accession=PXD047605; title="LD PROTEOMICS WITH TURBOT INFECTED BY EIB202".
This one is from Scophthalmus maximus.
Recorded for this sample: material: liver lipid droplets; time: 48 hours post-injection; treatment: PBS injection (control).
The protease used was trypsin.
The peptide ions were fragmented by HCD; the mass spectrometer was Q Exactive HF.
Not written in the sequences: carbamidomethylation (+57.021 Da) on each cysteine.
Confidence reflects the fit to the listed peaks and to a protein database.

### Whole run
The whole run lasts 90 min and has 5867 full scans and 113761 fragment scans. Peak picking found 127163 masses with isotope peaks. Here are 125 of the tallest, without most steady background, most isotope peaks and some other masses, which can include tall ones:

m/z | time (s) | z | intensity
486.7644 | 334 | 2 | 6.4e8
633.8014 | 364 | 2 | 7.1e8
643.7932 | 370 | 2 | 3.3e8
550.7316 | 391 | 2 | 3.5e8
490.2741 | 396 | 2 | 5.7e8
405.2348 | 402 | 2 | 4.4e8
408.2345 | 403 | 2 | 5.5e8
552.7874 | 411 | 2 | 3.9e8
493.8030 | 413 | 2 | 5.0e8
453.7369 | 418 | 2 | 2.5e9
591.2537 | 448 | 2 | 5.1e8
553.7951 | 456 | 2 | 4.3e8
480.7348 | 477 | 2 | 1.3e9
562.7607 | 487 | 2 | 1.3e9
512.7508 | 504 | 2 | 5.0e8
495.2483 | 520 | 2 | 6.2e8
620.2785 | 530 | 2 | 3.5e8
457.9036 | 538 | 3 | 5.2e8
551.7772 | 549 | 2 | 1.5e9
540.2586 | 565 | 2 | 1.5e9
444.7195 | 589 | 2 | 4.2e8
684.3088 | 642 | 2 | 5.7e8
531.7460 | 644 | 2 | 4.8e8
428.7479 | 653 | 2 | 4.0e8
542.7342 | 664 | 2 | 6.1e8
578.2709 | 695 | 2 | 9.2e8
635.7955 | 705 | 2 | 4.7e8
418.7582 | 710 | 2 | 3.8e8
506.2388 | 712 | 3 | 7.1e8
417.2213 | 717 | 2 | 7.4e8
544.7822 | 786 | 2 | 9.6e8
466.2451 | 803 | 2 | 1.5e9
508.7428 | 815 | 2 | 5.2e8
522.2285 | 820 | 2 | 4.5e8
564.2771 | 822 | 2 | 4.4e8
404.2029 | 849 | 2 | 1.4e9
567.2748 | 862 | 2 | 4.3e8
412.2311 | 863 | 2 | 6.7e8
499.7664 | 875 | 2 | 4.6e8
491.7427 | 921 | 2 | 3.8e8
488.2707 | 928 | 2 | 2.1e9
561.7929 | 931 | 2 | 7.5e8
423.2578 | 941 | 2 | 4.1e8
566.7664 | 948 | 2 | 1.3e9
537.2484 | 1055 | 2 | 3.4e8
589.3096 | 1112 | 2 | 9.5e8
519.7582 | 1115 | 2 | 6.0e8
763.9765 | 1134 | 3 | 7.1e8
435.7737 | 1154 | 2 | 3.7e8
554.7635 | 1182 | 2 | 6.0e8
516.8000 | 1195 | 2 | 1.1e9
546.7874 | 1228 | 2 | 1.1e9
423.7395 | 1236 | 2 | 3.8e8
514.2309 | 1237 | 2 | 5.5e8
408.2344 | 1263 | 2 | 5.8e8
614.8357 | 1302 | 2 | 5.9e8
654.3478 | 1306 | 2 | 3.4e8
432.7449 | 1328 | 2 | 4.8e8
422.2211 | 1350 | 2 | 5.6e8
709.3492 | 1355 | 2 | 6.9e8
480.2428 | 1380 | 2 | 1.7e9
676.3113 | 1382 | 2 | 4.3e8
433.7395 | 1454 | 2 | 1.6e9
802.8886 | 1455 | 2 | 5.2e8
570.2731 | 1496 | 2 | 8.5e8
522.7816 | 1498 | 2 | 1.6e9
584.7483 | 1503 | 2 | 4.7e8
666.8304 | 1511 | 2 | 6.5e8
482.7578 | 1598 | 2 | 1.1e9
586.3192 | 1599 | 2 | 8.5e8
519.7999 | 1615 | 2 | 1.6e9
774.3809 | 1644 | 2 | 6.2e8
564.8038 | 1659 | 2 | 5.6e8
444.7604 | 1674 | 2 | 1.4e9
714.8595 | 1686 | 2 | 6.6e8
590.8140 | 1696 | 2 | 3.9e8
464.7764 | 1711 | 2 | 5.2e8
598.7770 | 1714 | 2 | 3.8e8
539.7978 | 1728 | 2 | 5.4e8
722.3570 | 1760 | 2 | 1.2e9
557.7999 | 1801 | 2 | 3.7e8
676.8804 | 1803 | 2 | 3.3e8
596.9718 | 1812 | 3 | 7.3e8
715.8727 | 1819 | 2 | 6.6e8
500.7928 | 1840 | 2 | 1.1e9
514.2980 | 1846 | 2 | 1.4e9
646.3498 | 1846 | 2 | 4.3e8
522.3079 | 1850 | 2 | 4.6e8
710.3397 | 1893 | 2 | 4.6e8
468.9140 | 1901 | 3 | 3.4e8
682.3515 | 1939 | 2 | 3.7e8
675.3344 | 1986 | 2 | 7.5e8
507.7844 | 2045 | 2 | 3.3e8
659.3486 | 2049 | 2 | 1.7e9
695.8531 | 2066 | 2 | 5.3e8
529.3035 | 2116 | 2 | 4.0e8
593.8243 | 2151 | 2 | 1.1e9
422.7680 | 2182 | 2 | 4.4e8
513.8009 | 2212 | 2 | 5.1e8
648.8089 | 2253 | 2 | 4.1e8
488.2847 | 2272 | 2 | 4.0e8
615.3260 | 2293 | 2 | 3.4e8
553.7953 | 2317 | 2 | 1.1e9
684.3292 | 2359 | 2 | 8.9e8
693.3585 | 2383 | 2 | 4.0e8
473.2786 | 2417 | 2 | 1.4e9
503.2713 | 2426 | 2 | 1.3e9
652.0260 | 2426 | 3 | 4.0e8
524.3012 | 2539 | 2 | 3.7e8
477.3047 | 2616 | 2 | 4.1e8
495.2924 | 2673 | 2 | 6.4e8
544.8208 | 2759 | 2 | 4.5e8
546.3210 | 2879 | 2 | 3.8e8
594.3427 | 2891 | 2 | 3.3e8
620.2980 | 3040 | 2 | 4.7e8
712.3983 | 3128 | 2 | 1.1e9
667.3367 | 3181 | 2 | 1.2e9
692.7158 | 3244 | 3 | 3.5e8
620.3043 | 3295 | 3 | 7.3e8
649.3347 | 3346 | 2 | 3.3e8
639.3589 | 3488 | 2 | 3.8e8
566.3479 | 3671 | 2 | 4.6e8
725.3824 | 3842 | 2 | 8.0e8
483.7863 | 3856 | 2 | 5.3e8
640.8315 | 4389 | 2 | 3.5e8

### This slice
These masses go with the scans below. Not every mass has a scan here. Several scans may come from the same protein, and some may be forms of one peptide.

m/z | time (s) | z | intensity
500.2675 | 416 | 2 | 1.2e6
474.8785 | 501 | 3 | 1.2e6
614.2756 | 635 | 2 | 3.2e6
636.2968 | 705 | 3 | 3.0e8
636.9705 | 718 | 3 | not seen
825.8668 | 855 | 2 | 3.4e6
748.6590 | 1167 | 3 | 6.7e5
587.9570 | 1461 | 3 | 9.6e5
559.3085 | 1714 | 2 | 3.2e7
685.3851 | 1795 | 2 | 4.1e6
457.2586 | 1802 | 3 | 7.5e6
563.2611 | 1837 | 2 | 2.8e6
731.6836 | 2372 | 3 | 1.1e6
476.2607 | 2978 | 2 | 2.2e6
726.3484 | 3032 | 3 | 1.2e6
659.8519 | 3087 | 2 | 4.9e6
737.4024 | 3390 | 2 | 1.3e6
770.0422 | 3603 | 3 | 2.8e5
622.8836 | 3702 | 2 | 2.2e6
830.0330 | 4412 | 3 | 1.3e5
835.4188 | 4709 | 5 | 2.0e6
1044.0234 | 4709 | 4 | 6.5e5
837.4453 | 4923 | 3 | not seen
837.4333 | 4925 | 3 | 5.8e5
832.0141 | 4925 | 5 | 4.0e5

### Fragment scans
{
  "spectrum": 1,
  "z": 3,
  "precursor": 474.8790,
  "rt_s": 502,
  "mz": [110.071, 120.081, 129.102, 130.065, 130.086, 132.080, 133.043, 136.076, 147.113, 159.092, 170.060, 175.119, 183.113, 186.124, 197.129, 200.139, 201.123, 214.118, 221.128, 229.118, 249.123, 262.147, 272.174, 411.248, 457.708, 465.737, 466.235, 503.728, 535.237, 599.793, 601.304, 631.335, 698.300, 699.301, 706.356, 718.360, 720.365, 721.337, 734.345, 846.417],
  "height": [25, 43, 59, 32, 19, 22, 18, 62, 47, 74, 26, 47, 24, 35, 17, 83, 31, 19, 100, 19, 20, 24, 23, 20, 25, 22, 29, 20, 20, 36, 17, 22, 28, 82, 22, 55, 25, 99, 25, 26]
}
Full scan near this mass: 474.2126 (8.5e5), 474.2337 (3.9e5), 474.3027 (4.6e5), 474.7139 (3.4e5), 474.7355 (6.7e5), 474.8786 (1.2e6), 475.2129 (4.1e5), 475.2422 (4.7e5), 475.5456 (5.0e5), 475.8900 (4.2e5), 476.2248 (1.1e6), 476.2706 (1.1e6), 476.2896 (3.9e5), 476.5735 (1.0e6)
First choice: WTECQSGYHVR
Match probability: 99%
Protein: TNFR-Cys domain-containing protein (F2P81_011244, A0A6A4T113)
Assignments: 159.092 imm. W, 136.076 imm. Y, 718.360 y6, 175.119 y1, 846.417 y7, 110.071 imm. H, 631.335 y5, 411.248 y3, 503.728 y8++, 133.043 imm. C(cam)

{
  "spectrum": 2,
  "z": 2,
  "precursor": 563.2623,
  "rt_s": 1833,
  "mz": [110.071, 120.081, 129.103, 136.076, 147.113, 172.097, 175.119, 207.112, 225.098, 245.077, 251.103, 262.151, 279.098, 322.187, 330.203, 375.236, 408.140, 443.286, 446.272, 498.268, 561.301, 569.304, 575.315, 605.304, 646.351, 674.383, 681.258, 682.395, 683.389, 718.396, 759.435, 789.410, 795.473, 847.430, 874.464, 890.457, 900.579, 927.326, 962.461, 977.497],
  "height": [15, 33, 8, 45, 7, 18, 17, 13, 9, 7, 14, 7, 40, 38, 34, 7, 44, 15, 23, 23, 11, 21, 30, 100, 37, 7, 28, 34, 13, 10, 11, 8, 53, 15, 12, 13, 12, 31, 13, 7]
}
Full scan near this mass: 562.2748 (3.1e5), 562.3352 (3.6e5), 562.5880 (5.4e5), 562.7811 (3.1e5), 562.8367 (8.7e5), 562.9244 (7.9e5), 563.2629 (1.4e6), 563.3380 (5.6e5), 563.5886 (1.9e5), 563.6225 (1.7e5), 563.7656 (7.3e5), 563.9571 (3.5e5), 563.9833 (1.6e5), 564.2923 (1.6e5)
First choice: YDEIPADFR
Match probability: 99%
Protein: Elongation factor G, mitochondrial (gfm1, A0A2U9B4R7)
Assignments: 605.304 y5, 136.076 imm. Y, 408.140 b3, 279.098 b2, 322.187 y2, 120.081 imm. F, 175.119 y1, 847.430 y7, 251.103 a2, 962.461 y8, 245.077 int DE

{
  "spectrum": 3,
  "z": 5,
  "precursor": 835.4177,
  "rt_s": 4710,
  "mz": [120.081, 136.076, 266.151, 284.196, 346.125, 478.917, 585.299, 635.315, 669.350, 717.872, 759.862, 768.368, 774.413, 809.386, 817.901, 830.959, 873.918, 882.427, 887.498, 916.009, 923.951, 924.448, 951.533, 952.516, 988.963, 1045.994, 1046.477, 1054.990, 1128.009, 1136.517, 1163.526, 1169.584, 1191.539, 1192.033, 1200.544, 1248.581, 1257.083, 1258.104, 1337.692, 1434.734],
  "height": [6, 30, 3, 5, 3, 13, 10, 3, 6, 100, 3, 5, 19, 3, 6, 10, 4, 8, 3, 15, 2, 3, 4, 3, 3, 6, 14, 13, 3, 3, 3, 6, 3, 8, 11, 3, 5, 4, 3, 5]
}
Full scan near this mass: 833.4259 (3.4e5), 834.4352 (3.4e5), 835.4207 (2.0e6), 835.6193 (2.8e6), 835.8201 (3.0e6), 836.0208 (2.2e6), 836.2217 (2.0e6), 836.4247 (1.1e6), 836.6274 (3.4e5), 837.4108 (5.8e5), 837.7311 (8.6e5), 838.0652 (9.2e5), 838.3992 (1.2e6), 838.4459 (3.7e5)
First choice: QHEDFIWLHDTLVETEDYAGLIIPPAPPKPDFESPR
Match probability: 90%
Protein: Sorting nexin (snx5, A0A2U9CCB5)
Assignments: 717.872 y13++, 136.076 imm. Y, 774.413 y14++, 916.009 y17++, 1046.477 b17-NH3++, 1054.990 b17++, 478.917 y13+++, 1200.544 b20++, 585.299 y10++, 830.959 y15++, 1192.033 b20-NH3++, 882.427 b14++, 817.901 b13++, 1169.584 y10, 120.081 imm. F, 669.350 y12++, 1434.734 y13, 284.196 int GLI, 1257.083 b21++, 768.368 b12++, 951.533 y18++, 873.918 b14-NH3++, 809.386 b13-NH3++, 1337.692 y12, 1191.539 b20-H2O++, 1128.009 b18-NH3++, 924.448 b15-H2O++ isotope, 1248.581 b21-NH3++, 266.151 int PPA, 346.125 int TED, 759.862 b12-NH3++, 887.498 y16++, 1136.517 b18++, 635.315 y5, 1163.526 b19-NH3++, 988.963 b16-NH3++, 923.951 b15-H2O++

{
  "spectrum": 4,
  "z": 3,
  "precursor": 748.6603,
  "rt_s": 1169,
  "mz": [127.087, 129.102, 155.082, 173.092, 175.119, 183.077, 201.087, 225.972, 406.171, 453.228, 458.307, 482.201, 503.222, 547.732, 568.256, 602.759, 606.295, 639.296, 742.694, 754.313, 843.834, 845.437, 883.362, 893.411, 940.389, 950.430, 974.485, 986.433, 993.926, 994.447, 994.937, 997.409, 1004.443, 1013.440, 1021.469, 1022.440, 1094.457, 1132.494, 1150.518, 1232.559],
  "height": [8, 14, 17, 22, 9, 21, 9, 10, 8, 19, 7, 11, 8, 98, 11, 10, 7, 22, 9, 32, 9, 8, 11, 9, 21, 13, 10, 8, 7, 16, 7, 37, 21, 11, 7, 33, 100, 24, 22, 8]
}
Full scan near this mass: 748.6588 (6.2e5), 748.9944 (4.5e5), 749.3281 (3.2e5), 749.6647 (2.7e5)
First choice: EAGPSVQHSEQPGGEDADFMR
Match probability: 99%
Protein: Calcium uptake protein 1, mitochondrial (F2P81_020082, A0A6A4S8C2)
Assignments: 1094.457 y10, 547.732 y10++, 997.409 y9, 1022.440 b10, 754.313 y6, 1132.494 b11-H2O, 1150.518 b11, 173.092 a2, 639.296 y5, 1004.443 b10-H2O, 940.389 y8, 183.077 b2-H2O, 453.228 y3, 155.082 int GP, 568.256 y4, 482.201 int QHSE, 1013.440 y19-H2O++, 883.362 y7, 602.759 y11-H2O++, 201.087 b2, 175.119 y1, 843.834 y15-NH3++, 893.411 b9, 127.087 int GP-CO, 503.222 b10-NH3++, 993.926 y18++

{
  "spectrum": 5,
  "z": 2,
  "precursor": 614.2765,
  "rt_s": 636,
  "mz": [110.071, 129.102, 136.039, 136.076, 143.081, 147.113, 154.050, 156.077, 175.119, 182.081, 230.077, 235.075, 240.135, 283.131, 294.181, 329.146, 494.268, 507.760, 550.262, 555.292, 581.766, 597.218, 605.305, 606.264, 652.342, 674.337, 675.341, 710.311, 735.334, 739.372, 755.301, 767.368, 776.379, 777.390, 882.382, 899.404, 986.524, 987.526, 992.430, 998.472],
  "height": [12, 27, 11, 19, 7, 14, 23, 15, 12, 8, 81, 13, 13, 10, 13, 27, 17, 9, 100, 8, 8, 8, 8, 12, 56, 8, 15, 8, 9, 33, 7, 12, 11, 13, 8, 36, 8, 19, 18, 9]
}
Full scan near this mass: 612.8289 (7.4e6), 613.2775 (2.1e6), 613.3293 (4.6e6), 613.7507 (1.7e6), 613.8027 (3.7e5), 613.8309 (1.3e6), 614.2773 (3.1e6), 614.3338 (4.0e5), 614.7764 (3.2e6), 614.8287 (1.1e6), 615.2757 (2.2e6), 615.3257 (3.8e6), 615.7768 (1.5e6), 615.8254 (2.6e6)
First choice: no reliable match

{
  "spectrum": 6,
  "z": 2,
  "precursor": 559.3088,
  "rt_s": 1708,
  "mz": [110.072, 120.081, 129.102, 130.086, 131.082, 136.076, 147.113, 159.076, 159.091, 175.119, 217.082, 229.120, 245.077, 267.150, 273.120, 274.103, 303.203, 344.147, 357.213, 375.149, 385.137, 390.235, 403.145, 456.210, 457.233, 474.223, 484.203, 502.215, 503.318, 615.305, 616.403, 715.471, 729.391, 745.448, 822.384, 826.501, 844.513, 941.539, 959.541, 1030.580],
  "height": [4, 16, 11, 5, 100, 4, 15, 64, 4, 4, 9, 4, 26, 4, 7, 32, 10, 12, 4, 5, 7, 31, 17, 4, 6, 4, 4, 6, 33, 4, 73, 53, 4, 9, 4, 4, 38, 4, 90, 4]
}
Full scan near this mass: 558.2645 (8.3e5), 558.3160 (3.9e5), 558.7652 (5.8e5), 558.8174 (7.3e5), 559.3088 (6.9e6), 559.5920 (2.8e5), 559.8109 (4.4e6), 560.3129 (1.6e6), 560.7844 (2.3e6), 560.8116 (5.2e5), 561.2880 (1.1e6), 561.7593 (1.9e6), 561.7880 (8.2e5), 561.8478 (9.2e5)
First choice: SADEVLISGVK
Match probability: 99%
Protein: Sorting nexin (snx5, A0A2U9CCB5)
Assignments: 131.082 a2, 959.541 y9, 616.403 y6, 159.076 b2, 715.471 y7, 844.513 y8, 503.318 y5, 274.103 b3, 390.235 y4, 245.077 int DE, 403.145 b4, 147.113 y1, 344.147 int DEV, 129.102 y1-H2O, 303.203 y3, 217.082 int DE-CO, 385.137 b4-H2O, 502.215 b5, 375.149 a4, 130.086 y1-NH3, 474.223 a5, 826.501 y8-H2O, 1030.580 y10, 484.203 b5-H2O, 357.213 int ISGV, 229.120 int EV

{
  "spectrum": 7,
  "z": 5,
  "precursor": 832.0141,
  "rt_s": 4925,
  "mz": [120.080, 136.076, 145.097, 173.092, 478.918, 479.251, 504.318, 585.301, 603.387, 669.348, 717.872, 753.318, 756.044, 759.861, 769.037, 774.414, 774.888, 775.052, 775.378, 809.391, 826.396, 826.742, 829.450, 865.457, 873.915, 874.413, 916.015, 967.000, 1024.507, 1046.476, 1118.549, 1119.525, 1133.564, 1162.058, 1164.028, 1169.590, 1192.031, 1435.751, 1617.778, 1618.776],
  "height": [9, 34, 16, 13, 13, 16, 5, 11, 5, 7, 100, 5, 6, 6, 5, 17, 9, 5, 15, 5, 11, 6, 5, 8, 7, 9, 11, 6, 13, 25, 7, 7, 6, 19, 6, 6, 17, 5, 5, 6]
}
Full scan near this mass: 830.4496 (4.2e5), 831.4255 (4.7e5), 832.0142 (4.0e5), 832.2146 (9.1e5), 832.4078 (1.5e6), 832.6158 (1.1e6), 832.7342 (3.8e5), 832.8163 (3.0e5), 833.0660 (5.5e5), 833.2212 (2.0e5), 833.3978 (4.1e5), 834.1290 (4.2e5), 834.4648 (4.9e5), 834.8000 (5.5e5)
Compared with scan 3, the neutral mass is about 17.02 Da lighter. Shared peaks include that scan's y10, y10++, y12++, y13++, y13+++, y14++ and y17++. Moved by the same mass, divided by the ion's charge: that scan's b12++ to 759.861, b13++ to 809.391, b14++ to 873.915, b17++ to 1046.476, b20++ to 1192.031.
First choice: [-17.0265]-QHEDFIWLHDTLVETEDYAGLIIPPAPPKPDFESPR
Match probability: 90%
Protein: Sorting nexin (snx5, A0A2U9CCB5)
Assignments: 717.872 y13++, 136.076 imm. Y, 1046.476 b17++, 1192.031 b20++, 774.414 y14++, 479.251 y8-H2O++, 478.918 y13+++, 585.301 y10++, 916.015 y17++, 874.413 b14++ isotope, 120.080 imm. F, 669.348 y12++, 873.915 b14++, 1618.776 b13 isotope, 759.861 b12++, 1169.590 y10, 1617.778 b13, 753.318 b6, 809.391 b13++

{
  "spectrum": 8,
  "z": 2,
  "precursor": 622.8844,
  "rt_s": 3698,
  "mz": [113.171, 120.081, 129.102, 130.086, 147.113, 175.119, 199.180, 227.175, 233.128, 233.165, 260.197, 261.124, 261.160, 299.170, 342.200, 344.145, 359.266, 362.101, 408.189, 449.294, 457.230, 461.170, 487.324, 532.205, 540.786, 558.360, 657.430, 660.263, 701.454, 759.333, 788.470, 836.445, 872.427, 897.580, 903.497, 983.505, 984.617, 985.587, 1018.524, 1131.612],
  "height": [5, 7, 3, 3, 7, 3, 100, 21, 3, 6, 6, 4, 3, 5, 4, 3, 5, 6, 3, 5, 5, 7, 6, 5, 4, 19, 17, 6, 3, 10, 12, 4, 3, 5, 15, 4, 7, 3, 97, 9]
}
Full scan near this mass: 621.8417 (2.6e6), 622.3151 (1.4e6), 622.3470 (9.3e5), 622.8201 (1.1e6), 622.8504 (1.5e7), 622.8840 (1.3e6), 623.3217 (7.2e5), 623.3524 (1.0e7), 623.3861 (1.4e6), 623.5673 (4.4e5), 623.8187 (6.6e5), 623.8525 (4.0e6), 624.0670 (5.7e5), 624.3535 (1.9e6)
First choice: LFSPVLVGTALK
Match probability: 90%
Protein: Elongation factor G, mitochondrial (gfm1, A0A2U9B4R7)
Assignments: 147.113 y1, 120.081 imm. F, 984.617 y10, 260.197 y2, 233.165 a2, 449.294 y9++, 897.580 y9, 701.454 y7, 130.086 y1-NH3, 129.102 y1-H2O, 261.160 b2, 985.587 b10
Probable co-eluting peptide: LIDDMVAQVLK, charge 2, m/z 622.85; its peaks: 227.175 b2, 342.200 b3, 359.266 y3, 457.230 b4, 487.324 y4, 558.360 y5, 657.430 y6, 788.470 y7, 903.497 y8, 1018.524 y9, 1131.612 y10

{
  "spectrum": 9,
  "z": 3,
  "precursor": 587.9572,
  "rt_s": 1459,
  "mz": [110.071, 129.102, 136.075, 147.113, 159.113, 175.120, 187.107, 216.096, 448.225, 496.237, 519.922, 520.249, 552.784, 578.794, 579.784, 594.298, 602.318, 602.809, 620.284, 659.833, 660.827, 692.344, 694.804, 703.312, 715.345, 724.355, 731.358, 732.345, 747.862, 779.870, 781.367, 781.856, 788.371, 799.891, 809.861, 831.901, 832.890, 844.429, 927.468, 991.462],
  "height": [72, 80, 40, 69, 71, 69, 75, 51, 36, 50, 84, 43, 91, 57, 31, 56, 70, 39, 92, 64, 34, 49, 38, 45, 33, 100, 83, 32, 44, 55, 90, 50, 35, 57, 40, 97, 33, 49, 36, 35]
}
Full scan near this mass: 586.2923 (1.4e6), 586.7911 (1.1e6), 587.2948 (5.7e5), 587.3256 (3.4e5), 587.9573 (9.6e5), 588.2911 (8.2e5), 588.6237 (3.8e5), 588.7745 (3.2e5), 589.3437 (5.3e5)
First choice: VSQEDVLM[+15.9949]LHQQYR
Match probability: 99%
Protein: Proteasome subunit beta (psmb5, A0A2U9BLD5)
Assignments: 724.355 y11++, 831.901 y13++, 552.784 y8++, 731.358 y5, 187.107 b2, 110.071 imm. H, 159.113 a2, 602.318 y9++, 175.120 y1, 659.833 y10++, 594.298 y4, 779.870 y12-NH3++, 216.096 int SQ, 496.237 y7++, 844.429 y6, 136.075 imm. Y, 991.462 y7, 788.371 y12++, 715.345 y11-H2O++

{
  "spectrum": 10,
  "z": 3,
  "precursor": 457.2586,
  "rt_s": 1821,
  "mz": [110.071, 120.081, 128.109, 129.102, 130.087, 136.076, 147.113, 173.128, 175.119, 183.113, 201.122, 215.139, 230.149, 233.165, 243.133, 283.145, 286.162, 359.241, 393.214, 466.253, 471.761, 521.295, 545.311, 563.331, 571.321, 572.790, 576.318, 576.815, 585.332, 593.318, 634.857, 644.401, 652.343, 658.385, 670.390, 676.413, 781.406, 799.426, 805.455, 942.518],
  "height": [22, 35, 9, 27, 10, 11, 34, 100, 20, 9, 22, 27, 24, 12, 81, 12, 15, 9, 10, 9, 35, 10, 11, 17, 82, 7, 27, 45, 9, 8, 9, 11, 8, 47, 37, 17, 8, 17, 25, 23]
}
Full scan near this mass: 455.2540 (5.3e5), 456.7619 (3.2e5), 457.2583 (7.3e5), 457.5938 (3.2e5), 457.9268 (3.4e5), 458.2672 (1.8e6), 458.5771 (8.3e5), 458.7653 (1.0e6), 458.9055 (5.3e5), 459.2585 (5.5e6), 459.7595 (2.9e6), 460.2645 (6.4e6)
First choice: TVQVHEIFLQR
Match probability: 99%
Protein: Sorting nexin (snx5, A0A2U9CCB5)
Assignments: 173.128 a2, 243.133 int EI, 576.815 y9-NH3++, 471.761 y7++, 120.081 imm. F, 215.139 int EI-CO, 576.318 y9-H2O++, 805.455 y6, 942.518 y7, 110.071 imm. H, 201.122 b2, 175.119 y1, 563.331 y4, 676.413 y5, 521.295 y8++, 183.113 b2-H2O, 585.332 y9++, 634.857 y10++

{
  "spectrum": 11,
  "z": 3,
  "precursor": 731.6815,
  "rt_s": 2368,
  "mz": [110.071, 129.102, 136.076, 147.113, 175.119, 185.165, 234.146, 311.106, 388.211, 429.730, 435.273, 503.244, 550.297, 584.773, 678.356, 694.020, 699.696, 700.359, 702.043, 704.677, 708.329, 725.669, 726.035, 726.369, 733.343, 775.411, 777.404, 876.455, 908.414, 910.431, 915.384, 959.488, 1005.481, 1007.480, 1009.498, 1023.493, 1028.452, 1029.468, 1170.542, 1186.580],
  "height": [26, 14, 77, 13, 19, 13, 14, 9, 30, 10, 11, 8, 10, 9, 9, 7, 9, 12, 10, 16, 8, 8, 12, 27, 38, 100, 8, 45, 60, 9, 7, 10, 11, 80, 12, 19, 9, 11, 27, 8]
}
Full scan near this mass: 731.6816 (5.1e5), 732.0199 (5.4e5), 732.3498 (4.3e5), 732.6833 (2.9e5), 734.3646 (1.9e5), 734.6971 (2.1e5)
First choice: VIGEHGDAEVYM[+15.9949]TPQDFIR
Match probability: 99%
Protein: Calcium uptake protein 1, mitochondrial (F2P81_020082, A0A6A4S8C2)
Assignments: 775.411 y6, 1007.480 b10, 136.076 imm. Y, 908.414 b9, 876.455 y7, 388.211 y6++, 1170.542 b11, 110.071 imm. H, 175.119 y1, 1023.493 y8, 185.165 a2, 1005.481 y8-H2O, 435.273 y3, 429.730 y7-H2O++, 550.297 y4, 959.488 y8-CH4SO, 678.356 y5, 584.773 y9-H2O++, 311.106 int YM[+15.9949], 725.669 prec-H2O+++, 503.244 y8-H2O++, 708.329 b7

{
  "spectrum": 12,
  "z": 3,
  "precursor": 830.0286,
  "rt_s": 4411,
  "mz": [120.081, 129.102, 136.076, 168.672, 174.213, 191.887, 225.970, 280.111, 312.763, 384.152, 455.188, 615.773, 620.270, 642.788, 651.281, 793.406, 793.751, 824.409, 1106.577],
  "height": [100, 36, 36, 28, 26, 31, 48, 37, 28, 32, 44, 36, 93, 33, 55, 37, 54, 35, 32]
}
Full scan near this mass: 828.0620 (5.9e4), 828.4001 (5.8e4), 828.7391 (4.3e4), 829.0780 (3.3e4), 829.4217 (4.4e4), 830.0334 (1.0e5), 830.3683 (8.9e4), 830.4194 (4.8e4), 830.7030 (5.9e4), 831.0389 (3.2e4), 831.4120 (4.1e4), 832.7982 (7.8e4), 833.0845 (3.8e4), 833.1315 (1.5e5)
First choice: no peptide assigned

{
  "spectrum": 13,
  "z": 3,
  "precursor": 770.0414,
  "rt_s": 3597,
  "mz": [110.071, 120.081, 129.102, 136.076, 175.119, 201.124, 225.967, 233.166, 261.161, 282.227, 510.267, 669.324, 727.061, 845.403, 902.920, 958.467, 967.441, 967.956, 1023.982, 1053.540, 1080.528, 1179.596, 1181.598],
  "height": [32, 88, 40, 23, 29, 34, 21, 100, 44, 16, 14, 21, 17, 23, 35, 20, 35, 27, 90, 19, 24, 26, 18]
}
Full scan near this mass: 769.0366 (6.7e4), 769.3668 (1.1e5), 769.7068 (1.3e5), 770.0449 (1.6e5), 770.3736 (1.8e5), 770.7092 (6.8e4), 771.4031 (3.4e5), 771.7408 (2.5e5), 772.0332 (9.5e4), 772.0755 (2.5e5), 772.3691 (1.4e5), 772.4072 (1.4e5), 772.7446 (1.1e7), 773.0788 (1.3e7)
First choice: FILEDGANHMVDSNEISFIR selected as M+1
Match probability: 90%
Protein: Elongation factor G, mitochondrial (gfm1, A0A2U9B4R7)
Assignments: 233.166 a2, 1023.982 y18++, 120.081 imm. F, 261.161 b2, 902.920 y16++, 967.441 y17++, 201.124 int IS, 110.071 imm. H, 175.119 y1, 1179.596 y10, 1080.528 y9, 845.403 y15++

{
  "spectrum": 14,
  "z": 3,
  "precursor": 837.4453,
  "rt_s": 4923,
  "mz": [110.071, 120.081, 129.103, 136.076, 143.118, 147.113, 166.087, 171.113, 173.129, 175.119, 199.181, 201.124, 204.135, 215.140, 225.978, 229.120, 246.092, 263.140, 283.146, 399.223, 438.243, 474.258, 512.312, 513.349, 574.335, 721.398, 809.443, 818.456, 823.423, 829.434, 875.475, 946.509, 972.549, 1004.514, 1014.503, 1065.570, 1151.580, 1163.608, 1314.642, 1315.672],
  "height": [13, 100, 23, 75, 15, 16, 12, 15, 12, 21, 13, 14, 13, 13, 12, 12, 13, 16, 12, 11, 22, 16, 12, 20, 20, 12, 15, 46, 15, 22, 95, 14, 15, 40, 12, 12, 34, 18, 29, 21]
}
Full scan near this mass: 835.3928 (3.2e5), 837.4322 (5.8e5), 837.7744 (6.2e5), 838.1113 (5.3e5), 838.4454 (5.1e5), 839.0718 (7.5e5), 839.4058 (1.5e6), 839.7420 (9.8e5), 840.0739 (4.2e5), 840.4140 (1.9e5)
First choice: GIIDLVQEQSIYFEGPFGQTIR
Match probability: 90%
Protein: Elongation factor G, mitochondrial (gfm1, A0A2U9B4R7)
Assignments: 120.081 imm. F, 875.475 y8, 136.076 imm. Y, 818.456 y7, 1004.514 y9, 1151.580 y10, 1314.642 y11, 438.243 y8++, 175.119 y1, 574.335 y5, 171.113 b2, 143.118 a2, 201.124 int SI, 215.140 int TI, 721.398 y6, 1065.570 b10-H2O, 229.120 int ID, 512.312 b5, 173.129 int SI-CO, 399.223 b4

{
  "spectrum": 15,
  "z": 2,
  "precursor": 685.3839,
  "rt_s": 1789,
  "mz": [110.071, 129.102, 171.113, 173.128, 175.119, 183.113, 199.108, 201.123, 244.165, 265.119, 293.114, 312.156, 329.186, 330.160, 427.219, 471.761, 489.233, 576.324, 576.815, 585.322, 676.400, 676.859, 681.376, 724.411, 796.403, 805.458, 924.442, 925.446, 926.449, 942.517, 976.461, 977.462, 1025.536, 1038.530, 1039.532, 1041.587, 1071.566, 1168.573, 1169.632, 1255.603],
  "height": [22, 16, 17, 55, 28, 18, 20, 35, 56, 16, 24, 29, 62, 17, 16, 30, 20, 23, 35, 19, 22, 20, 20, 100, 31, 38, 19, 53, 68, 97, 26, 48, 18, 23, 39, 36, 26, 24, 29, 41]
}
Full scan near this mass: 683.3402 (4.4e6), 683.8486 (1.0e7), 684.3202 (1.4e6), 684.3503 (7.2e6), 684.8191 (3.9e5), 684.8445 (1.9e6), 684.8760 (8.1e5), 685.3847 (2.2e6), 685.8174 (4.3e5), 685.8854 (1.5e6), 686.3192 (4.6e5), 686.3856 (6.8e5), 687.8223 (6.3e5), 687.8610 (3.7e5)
Same neutral mass as scan 10, in a different charge state. Shared peaks include scan 10's b2, y1, y6, y7, y7++ and y9++.
First choice: TVQVHEIFLQR
Match probability: 99%
Protein: Sorting nexin (snx5, A0A2U9CCB5)
Assignments: 942.517 y7, 329.186 b3, 173.128 a2, 805.458 y6, 1041.587 y8, 201.123 b2, 576.815 y9-NH3++, 471.761 y7++, 312.156 b3-NH3, 1169.632 y9, 175.119 y1, 576.324 y9-H2O++, 110.071 imm. H, 585.322 y9++, 183.113 b2-H2O

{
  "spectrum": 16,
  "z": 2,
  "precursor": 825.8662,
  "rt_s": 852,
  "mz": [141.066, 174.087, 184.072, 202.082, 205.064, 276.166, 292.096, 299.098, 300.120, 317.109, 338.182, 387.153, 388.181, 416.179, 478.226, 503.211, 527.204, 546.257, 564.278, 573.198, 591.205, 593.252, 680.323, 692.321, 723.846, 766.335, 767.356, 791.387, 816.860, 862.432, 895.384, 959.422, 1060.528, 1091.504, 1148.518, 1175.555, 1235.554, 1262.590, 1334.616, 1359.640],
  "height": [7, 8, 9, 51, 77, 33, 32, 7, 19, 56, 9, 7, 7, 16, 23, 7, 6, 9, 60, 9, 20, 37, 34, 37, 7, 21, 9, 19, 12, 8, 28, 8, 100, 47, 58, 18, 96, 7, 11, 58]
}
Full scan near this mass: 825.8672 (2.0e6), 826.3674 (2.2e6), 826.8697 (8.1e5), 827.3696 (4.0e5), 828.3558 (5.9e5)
First choice: NSDVSGPVESDPEYR
Match probability: 99%
Protein: U4/U6 small nuclear ribonucleoprotein Prp31 (prpf31, A0A8D3DYU2)
Assignments: 1235.554 y11, 564.278 y4, 1148.518 y10, 317.109 b3, 202.082 b2, 1091.504 y9, 895.384 y7, 766.335 y6, 300.120 int SDP, 416.179 b4, 816.860 prec-H2O++, 1334.616 y12, 338.182 y2, 546.257 y9++, 184.072 b2-H2O, 174.087 a2, 388.181 a4, 503.211 b5, 299.098 b3-H2O

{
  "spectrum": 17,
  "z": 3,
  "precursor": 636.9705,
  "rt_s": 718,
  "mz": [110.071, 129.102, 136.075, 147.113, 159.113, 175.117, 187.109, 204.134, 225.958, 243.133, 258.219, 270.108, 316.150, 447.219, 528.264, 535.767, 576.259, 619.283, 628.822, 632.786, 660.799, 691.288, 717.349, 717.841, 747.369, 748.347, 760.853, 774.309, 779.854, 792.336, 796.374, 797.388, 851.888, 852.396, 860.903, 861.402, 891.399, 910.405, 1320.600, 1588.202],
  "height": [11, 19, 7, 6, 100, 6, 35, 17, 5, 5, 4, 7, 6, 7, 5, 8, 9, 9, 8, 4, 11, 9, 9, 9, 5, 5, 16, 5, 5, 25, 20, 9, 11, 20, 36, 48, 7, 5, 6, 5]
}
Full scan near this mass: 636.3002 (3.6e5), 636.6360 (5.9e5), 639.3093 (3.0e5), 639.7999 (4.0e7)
First choice: SVEASIGDKEVTDEGGEGK selected as M+2
Match probability: 99%
Protein: Calcium uptake protein 1, mitochondrial (F2P81_020082, A0A6A4S8C2)
Assignments: 159.113 a2, 861.402 y17++ isotope, 860.903 y17++, 187.109 b2, 792.336 y8, 796.374 y16++, 852.396 b17++, 129.102 y1-H2O, 204.134 y2, 760.853 y15++, 660.799 y13++, 851.888 y17-H2O++, 576.259 y6, 691.288 y7, 717.349 y14++, 891.399 y9, 447.219 y5, 316.150 b3, 147.113 y1, 1320.600 y13

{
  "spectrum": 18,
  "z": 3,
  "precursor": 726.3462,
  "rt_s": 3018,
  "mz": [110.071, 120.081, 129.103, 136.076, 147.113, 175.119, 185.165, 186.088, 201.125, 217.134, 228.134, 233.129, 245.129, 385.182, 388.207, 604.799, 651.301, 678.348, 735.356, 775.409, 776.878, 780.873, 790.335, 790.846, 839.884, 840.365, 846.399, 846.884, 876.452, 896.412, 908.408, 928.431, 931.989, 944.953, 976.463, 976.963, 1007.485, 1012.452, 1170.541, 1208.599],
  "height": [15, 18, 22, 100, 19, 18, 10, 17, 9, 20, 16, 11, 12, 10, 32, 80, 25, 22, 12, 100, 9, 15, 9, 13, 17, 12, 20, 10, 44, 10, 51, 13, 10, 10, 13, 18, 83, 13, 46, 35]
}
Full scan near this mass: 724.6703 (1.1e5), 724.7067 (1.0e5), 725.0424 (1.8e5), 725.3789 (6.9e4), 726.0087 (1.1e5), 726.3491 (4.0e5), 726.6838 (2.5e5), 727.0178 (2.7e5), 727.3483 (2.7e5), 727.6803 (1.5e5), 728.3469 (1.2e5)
Relative to scan 11, the neutral mass is about 16.01 Da lighter. Shared peaks include scan 11's b9, b10, b11, y1, y5, y6, y6++ and y7.
First choice: VIGEHGDAEVYMTPQDFIR
Match probability: 90%
Protein: Calcium uptake protein 1, mitochondrial (F2P81_020082, A0A6A4S8C2)
Assignments: 775.409 y6, 136.076 imm. Y, 1007.485 b10, 908.408 b9, 1170.541 b11, 876.452 y7, 388.207 y6++, 651.301 b12++, 678.348 y5, 120.081 imm. F, 175.119 y1, 110.071 imm. H, 735.356 y12++, 185.165 a2

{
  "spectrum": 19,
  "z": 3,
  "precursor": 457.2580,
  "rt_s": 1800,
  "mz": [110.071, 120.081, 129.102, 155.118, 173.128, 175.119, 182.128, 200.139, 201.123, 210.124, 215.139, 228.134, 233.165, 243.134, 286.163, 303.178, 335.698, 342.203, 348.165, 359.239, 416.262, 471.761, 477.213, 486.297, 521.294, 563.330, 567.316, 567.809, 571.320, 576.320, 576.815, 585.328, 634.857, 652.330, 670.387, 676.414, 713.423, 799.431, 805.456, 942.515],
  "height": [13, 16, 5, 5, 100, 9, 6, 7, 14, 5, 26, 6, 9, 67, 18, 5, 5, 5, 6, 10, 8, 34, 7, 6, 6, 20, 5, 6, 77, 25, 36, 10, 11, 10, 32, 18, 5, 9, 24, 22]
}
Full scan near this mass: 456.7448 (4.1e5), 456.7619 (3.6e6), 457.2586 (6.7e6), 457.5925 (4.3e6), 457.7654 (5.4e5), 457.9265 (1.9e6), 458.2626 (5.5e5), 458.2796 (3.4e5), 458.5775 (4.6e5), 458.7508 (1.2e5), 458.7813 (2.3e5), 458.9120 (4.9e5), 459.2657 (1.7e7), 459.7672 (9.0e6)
The same neutral mass as scan 15, at another charge and at about the same time. The peaks in common include that scan's b2, y1, y6, y7, y7++ and y9++.
First choice: TVQVHEIFLQR
Match probability: 99%
Protein: Sorting nexin (snx5, A0A2U9CCB5)
Assignments: 173.128 a2, 243.134 int EI, 576.815 y9-NH3++, 471.761 y7++, 215.139 int EI-CO, 576.320 y9-H2O++, 805.456 y6, 942.515 y7, 563.330 y4, 676.414 y5, 120.081 imm. F, 201.123 b2, 110.071 imm. H, 634.857 y10++, 585.328 y9++, 175.119 y1, 416.262 y3, 200.139 int VQ-CO, 228.134 int VQ, 521.294 y8++, 303.178 y2

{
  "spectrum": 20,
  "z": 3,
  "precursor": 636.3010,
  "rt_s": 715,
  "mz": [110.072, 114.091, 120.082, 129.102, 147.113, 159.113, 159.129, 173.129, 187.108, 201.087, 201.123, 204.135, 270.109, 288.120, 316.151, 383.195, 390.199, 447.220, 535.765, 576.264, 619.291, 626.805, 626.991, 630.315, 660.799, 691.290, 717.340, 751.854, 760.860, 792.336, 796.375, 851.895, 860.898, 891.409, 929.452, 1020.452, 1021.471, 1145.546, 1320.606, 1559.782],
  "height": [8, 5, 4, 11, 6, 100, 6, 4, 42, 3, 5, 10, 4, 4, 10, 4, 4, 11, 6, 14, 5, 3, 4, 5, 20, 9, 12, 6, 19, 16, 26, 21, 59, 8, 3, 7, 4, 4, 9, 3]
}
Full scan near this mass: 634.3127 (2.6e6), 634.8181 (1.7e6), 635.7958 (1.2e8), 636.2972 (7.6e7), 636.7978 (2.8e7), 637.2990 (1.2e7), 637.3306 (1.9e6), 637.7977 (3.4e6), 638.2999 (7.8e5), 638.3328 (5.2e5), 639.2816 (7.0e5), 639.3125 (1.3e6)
First choice: SVEASIGDKEVTDEGGEGK
Match probability: 99%
Protein: Calcium uptake protein 1, mitochondrial (F2P81_020082, A0A6A4S8C2)
Assignments: 159.113 a2, 860.898 y17++, 187.108 b2, 796.375 y16++, 851.895 y17-H2O++, 660.799 y13++, 760.860 y15++, 792.336 y8, 576.264 y6, 717.340 y14++, 129.102 y1-H2O, 447.220 y5, 204.135 y2, 316.151 b3, 1320.606 y13, 691.290 y7, 891.409 y9, 1020.452 y10, 147.113 y1, 751.854 y15-H2O++, 201.123 int SI, 390.199 y4, 270.109 int EAS-H2O, 288.120 int EAS, 173.129 int SI-CO, 201.087 int EA

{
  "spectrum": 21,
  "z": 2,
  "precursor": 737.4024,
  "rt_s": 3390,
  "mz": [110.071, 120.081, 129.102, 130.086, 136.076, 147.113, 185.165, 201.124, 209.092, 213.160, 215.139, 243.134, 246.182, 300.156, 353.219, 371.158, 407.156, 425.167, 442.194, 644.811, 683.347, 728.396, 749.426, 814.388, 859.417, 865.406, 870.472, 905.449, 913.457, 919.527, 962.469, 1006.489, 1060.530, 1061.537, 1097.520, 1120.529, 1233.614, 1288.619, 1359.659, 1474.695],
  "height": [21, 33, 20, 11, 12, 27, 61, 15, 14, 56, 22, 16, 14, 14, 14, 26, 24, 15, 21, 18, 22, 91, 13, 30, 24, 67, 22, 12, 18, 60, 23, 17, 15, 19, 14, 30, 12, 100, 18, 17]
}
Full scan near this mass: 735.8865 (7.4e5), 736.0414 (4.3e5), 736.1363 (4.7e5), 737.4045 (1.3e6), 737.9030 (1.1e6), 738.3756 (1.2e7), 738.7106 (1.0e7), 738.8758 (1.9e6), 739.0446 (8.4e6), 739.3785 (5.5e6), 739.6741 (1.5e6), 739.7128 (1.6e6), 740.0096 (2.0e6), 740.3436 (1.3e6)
First choice: QPESLGLDQFIVK
Match probability: 90%
Protein: Calcium uptake protein 1, mitochondrial (F2P81_020082, A0A6A4S8C2)
Assignments: 728.396 prec-H2O++, 919.527 y8, 120.081 imm. F, 147.113 y1, 442.194 b4, 129.102 y1-H2O, 425.167 b4-NH3, 246.182 y2, 209.092 b2-NH3, 1097.520 b10-H2O, 749.426 y6, 130.086 y1-NH3

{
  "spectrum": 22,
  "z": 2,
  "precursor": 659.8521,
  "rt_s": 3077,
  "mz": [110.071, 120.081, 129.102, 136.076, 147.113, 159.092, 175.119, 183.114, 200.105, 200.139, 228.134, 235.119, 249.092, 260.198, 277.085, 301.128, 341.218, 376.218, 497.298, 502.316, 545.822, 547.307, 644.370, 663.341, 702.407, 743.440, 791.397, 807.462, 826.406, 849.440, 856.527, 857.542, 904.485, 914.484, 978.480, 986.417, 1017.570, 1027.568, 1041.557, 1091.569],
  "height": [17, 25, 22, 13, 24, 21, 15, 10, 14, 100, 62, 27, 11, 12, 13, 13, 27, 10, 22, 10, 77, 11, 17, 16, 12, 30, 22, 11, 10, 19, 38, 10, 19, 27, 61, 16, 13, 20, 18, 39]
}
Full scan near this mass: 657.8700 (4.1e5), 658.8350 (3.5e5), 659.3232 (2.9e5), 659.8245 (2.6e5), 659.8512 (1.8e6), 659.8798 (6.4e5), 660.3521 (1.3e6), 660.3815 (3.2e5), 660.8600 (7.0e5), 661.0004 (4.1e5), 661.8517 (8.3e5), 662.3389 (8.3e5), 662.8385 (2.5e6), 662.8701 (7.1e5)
First choice: NLIEM[+15.9949]AELEIK
Match probability: 99%
Protein: Sorting nexin (snx5, A0A2U9CCB5)
Assignments: 200.139 a2, 228.134 b2, 978.480 y8, 1091.569 y9, 341.218 b3, 914.484 y8-CH4SO, 147.113 y1, 129.102 y1-H2O, 1027.568 y9-CH4SO, 849.440 y7, 260.198 y2, 702.407 y6, 502.316 y4

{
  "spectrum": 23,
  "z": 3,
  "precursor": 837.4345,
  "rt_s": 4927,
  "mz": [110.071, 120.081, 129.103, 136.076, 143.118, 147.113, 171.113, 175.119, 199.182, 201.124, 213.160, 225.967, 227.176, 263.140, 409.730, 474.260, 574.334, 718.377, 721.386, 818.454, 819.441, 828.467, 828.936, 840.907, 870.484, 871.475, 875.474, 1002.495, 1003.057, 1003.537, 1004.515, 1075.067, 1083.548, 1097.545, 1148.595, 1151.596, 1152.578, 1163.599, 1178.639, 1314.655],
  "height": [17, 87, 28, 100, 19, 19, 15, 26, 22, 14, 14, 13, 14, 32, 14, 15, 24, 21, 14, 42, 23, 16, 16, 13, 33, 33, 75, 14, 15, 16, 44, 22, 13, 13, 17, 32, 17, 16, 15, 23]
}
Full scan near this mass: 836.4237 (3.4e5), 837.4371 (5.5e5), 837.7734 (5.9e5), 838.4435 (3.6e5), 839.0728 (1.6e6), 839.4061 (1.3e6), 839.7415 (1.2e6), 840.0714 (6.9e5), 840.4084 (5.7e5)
The same precursor as scan 14 and at about the same time. The peaks in common include that scan's b2, y1, y5, y7, y8, y9, y10 and y11.
First choice: GIIDLVQEQSIYFEGPFGQTIR
Match probability: 90%
Protein: Elongation factor G, mitochondrial (gfm1, A0A2U9B4R7)
Assignments: 136.076 imm. Y, 120.081 imm. F, 875.474 y8, 1004.515 y9, 818.454 y7, 1151.596 y10, 175.119 y1, 574.334 y5, 1314.655 y11, 199.182 int II-CO, 143.118 a2, 1178.639 b11-H2O, 171.113 b2, 201.124 int SI, 213.160 int LV, 409.730 y7++, 227.176 int II

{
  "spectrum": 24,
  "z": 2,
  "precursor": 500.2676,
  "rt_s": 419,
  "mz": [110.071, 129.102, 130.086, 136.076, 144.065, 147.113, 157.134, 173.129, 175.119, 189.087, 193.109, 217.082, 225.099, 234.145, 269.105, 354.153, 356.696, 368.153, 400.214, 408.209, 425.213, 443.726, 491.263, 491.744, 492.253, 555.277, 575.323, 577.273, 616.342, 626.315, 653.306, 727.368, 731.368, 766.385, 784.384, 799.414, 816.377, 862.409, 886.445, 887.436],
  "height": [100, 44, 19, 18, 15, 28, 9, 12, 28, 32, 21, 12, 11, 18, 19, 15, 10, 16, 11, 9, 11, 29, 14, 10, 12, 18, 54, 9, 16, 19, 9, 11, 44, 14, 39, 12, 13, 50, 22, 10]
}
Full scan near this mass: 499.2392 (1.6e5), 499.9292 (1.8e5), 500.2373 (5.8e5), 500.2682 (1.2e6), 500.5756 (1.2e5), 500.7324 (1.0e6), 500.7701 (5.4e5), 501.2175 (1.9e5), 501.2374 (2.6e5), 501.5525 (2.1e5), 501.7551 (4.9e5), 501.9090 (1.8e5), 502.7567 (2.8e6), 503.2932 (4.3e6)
First choice: LSSHPMLSK
Match probability: 99%
Protein: Sorting nexin (snx5, A0A2U9CCB5)
Assignments: 110.071 imm. H, 575.323 y5, 129.102 y1-H2O, 443.726 y8++, 147.113 y1, 886.445 y8, 130.086 y1-NH3, 234.145 y2, 491.263 prec-H2O++, 766.385 b7, 173.129 a2, 799.414 y7, 425.213 b4, 400.214 y7++, 225.099 int SH, 356.696 y6++, 653.306 b6
Probable co-eluting peptide: DTGTAFSSSK, charge 2, m/z 500.73; its peaks: 217.082 b2, 408.209 y4, 555.277 y5, 626.315 y6, 784.384 y8

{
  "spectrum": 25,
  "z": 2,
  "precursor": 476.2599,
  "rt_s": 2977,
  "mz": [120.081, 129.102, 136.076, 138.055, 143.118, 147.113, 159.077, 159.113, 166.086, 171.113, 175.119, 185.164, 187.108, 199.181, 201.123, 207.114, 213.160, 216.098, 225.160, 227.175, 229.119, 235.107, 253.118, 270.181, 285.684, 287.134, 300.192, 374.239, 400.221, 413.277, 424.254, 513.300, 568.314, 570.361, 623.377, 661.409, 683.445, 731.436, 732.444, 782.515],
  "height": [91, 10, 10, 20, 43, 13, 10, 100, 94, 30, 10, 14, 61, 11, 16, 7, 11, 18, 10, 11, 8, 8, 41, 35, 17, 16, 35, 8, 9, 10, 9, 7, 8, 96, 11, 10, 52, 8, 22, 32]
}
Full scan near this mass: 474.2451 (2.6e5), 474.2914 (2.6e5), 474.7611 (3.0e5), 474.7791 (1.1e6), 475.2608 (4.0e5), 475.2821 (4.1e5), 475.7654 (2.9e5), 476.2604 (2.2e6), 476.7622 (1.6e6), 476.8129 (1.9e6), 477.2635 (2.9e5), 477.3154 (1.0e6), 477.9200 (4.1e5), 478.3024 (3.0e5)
First choice: not identified
Some peaks fit a peptide that may have been co-isolated: GLVLPVGGIK, charge 2, m/z 476.81; its peaks: 147.113 y1, 171.113 b2, 270.181 b3, 374.239 y4, 570.361 y6, 683.445 y7, 782.515 y8

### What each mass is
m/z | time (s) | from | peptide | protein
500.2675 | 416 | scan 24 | LSSHPMLSK | snx5
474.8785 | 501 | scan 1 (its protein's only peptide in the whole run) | WTECQSGYHVR | TNFR-Cys domain-containing protein (A0A6A4T113) (rests on one peptide)
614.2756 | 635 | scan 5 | unassigned | -
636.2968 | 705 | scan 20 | SVEASIGDKEVTDEGGEGK | Calcium uptake protein 1, mitochondrial (A0A6A4S8C2)
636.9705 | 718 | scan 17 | SVEASIGDKEVTDEGGEGK selected as M+2 | Calcium uptake protein 1, mitochondrial (A0A6A4S8C2)
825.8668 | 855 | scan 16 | NSDVSGPVESDPEYR | prpf31
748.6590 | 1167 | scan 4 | EAGPSVQHSEQPGGEDADFMR | Calcium uptake protein 1, mitochondrial (A0A6A4S8C2)
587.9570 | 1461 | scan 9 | VSQEDVLM[+15.9949]LHQQYR | psmb5
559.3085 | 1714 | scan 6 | SADEVLISGVK | snx5
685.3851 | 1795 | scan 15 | TVQVHEIFLQR | snx5
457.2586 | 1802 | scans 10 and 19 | TVQVHEIFLQR | snx5
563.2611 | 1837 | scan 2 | YDEIPADFR | gfm1
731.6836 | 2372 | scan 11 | VIGEHGDAEVYM[+15.9949]TPQDFIR | Calcium uptake protein 1, mitochondrial (A0A6A4S8C2)
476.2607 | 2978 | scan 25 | unassigned | -
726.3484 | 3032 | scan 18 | VIGEHGDAEVYMTPQDFIR | Calcium uptake protein 1, mitochondrial (A0A6A4S8C2)
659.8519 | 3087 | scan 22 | NLIEM[+15.9949]AELEIK | snx5
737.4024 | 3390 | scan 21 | QPESLGLDQFIVK | Calcium uptake protein 1, mitochondrial (A0A6A4S8C2)
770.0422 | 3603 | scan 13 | FILEDGANHMVDSNEISFIR selected as M+1 | gfm1
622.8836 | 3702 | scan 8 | LFSPVLVGTALK | gfm1
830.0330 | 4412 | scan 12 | unassigned | -
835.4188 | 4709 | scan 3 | QHEDFIWLHDTLVETEDYAGLIIPPAPPKPDFESPR | snx5
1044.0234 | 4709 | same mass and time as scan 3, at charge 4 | QHEDFIWLHDTLVETEDYAGLIIPPAPPKPDFESPR | snx5
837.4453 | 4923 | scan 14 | GIIDLVQEQSIYFEGPFGQTIR | gfm1
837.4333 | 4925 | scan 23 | GIIDLVQEQSIYFEGPFGQTIR | gfm1
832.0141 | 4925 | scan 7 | [-17.0265]-QHEDFIWLHDTLVETEDYAGLIIPPAPPKPDFESPR | snx5

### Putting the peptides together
- Scans 2, 8, 13, 14 and 23: 4 peptides of Elongation factor G, mitochondrial (gfm1, A0A2U9B4R7). These scans cover residues 211-241, 289-300 and 606-625 of its 748 residues.
- Scans 3, 6, 7, 10, 15, 19, 22 and 24: 5 peptides of Sorting nexin (snx5, A0A2U9CCB5). These scans cover residues 63-98, 134-153, 188-198 and 370-380 of its 399 residues.
- Scans 4, 11, 17, 18, 20 and 21: 4 peptides of Calcium uptake protein 1, mitochondrial (F2P81_020082, A0A6A4S8C2). These scans cover residues 181-201, 212-230, 268-286 and 294-306 of its 544 residues.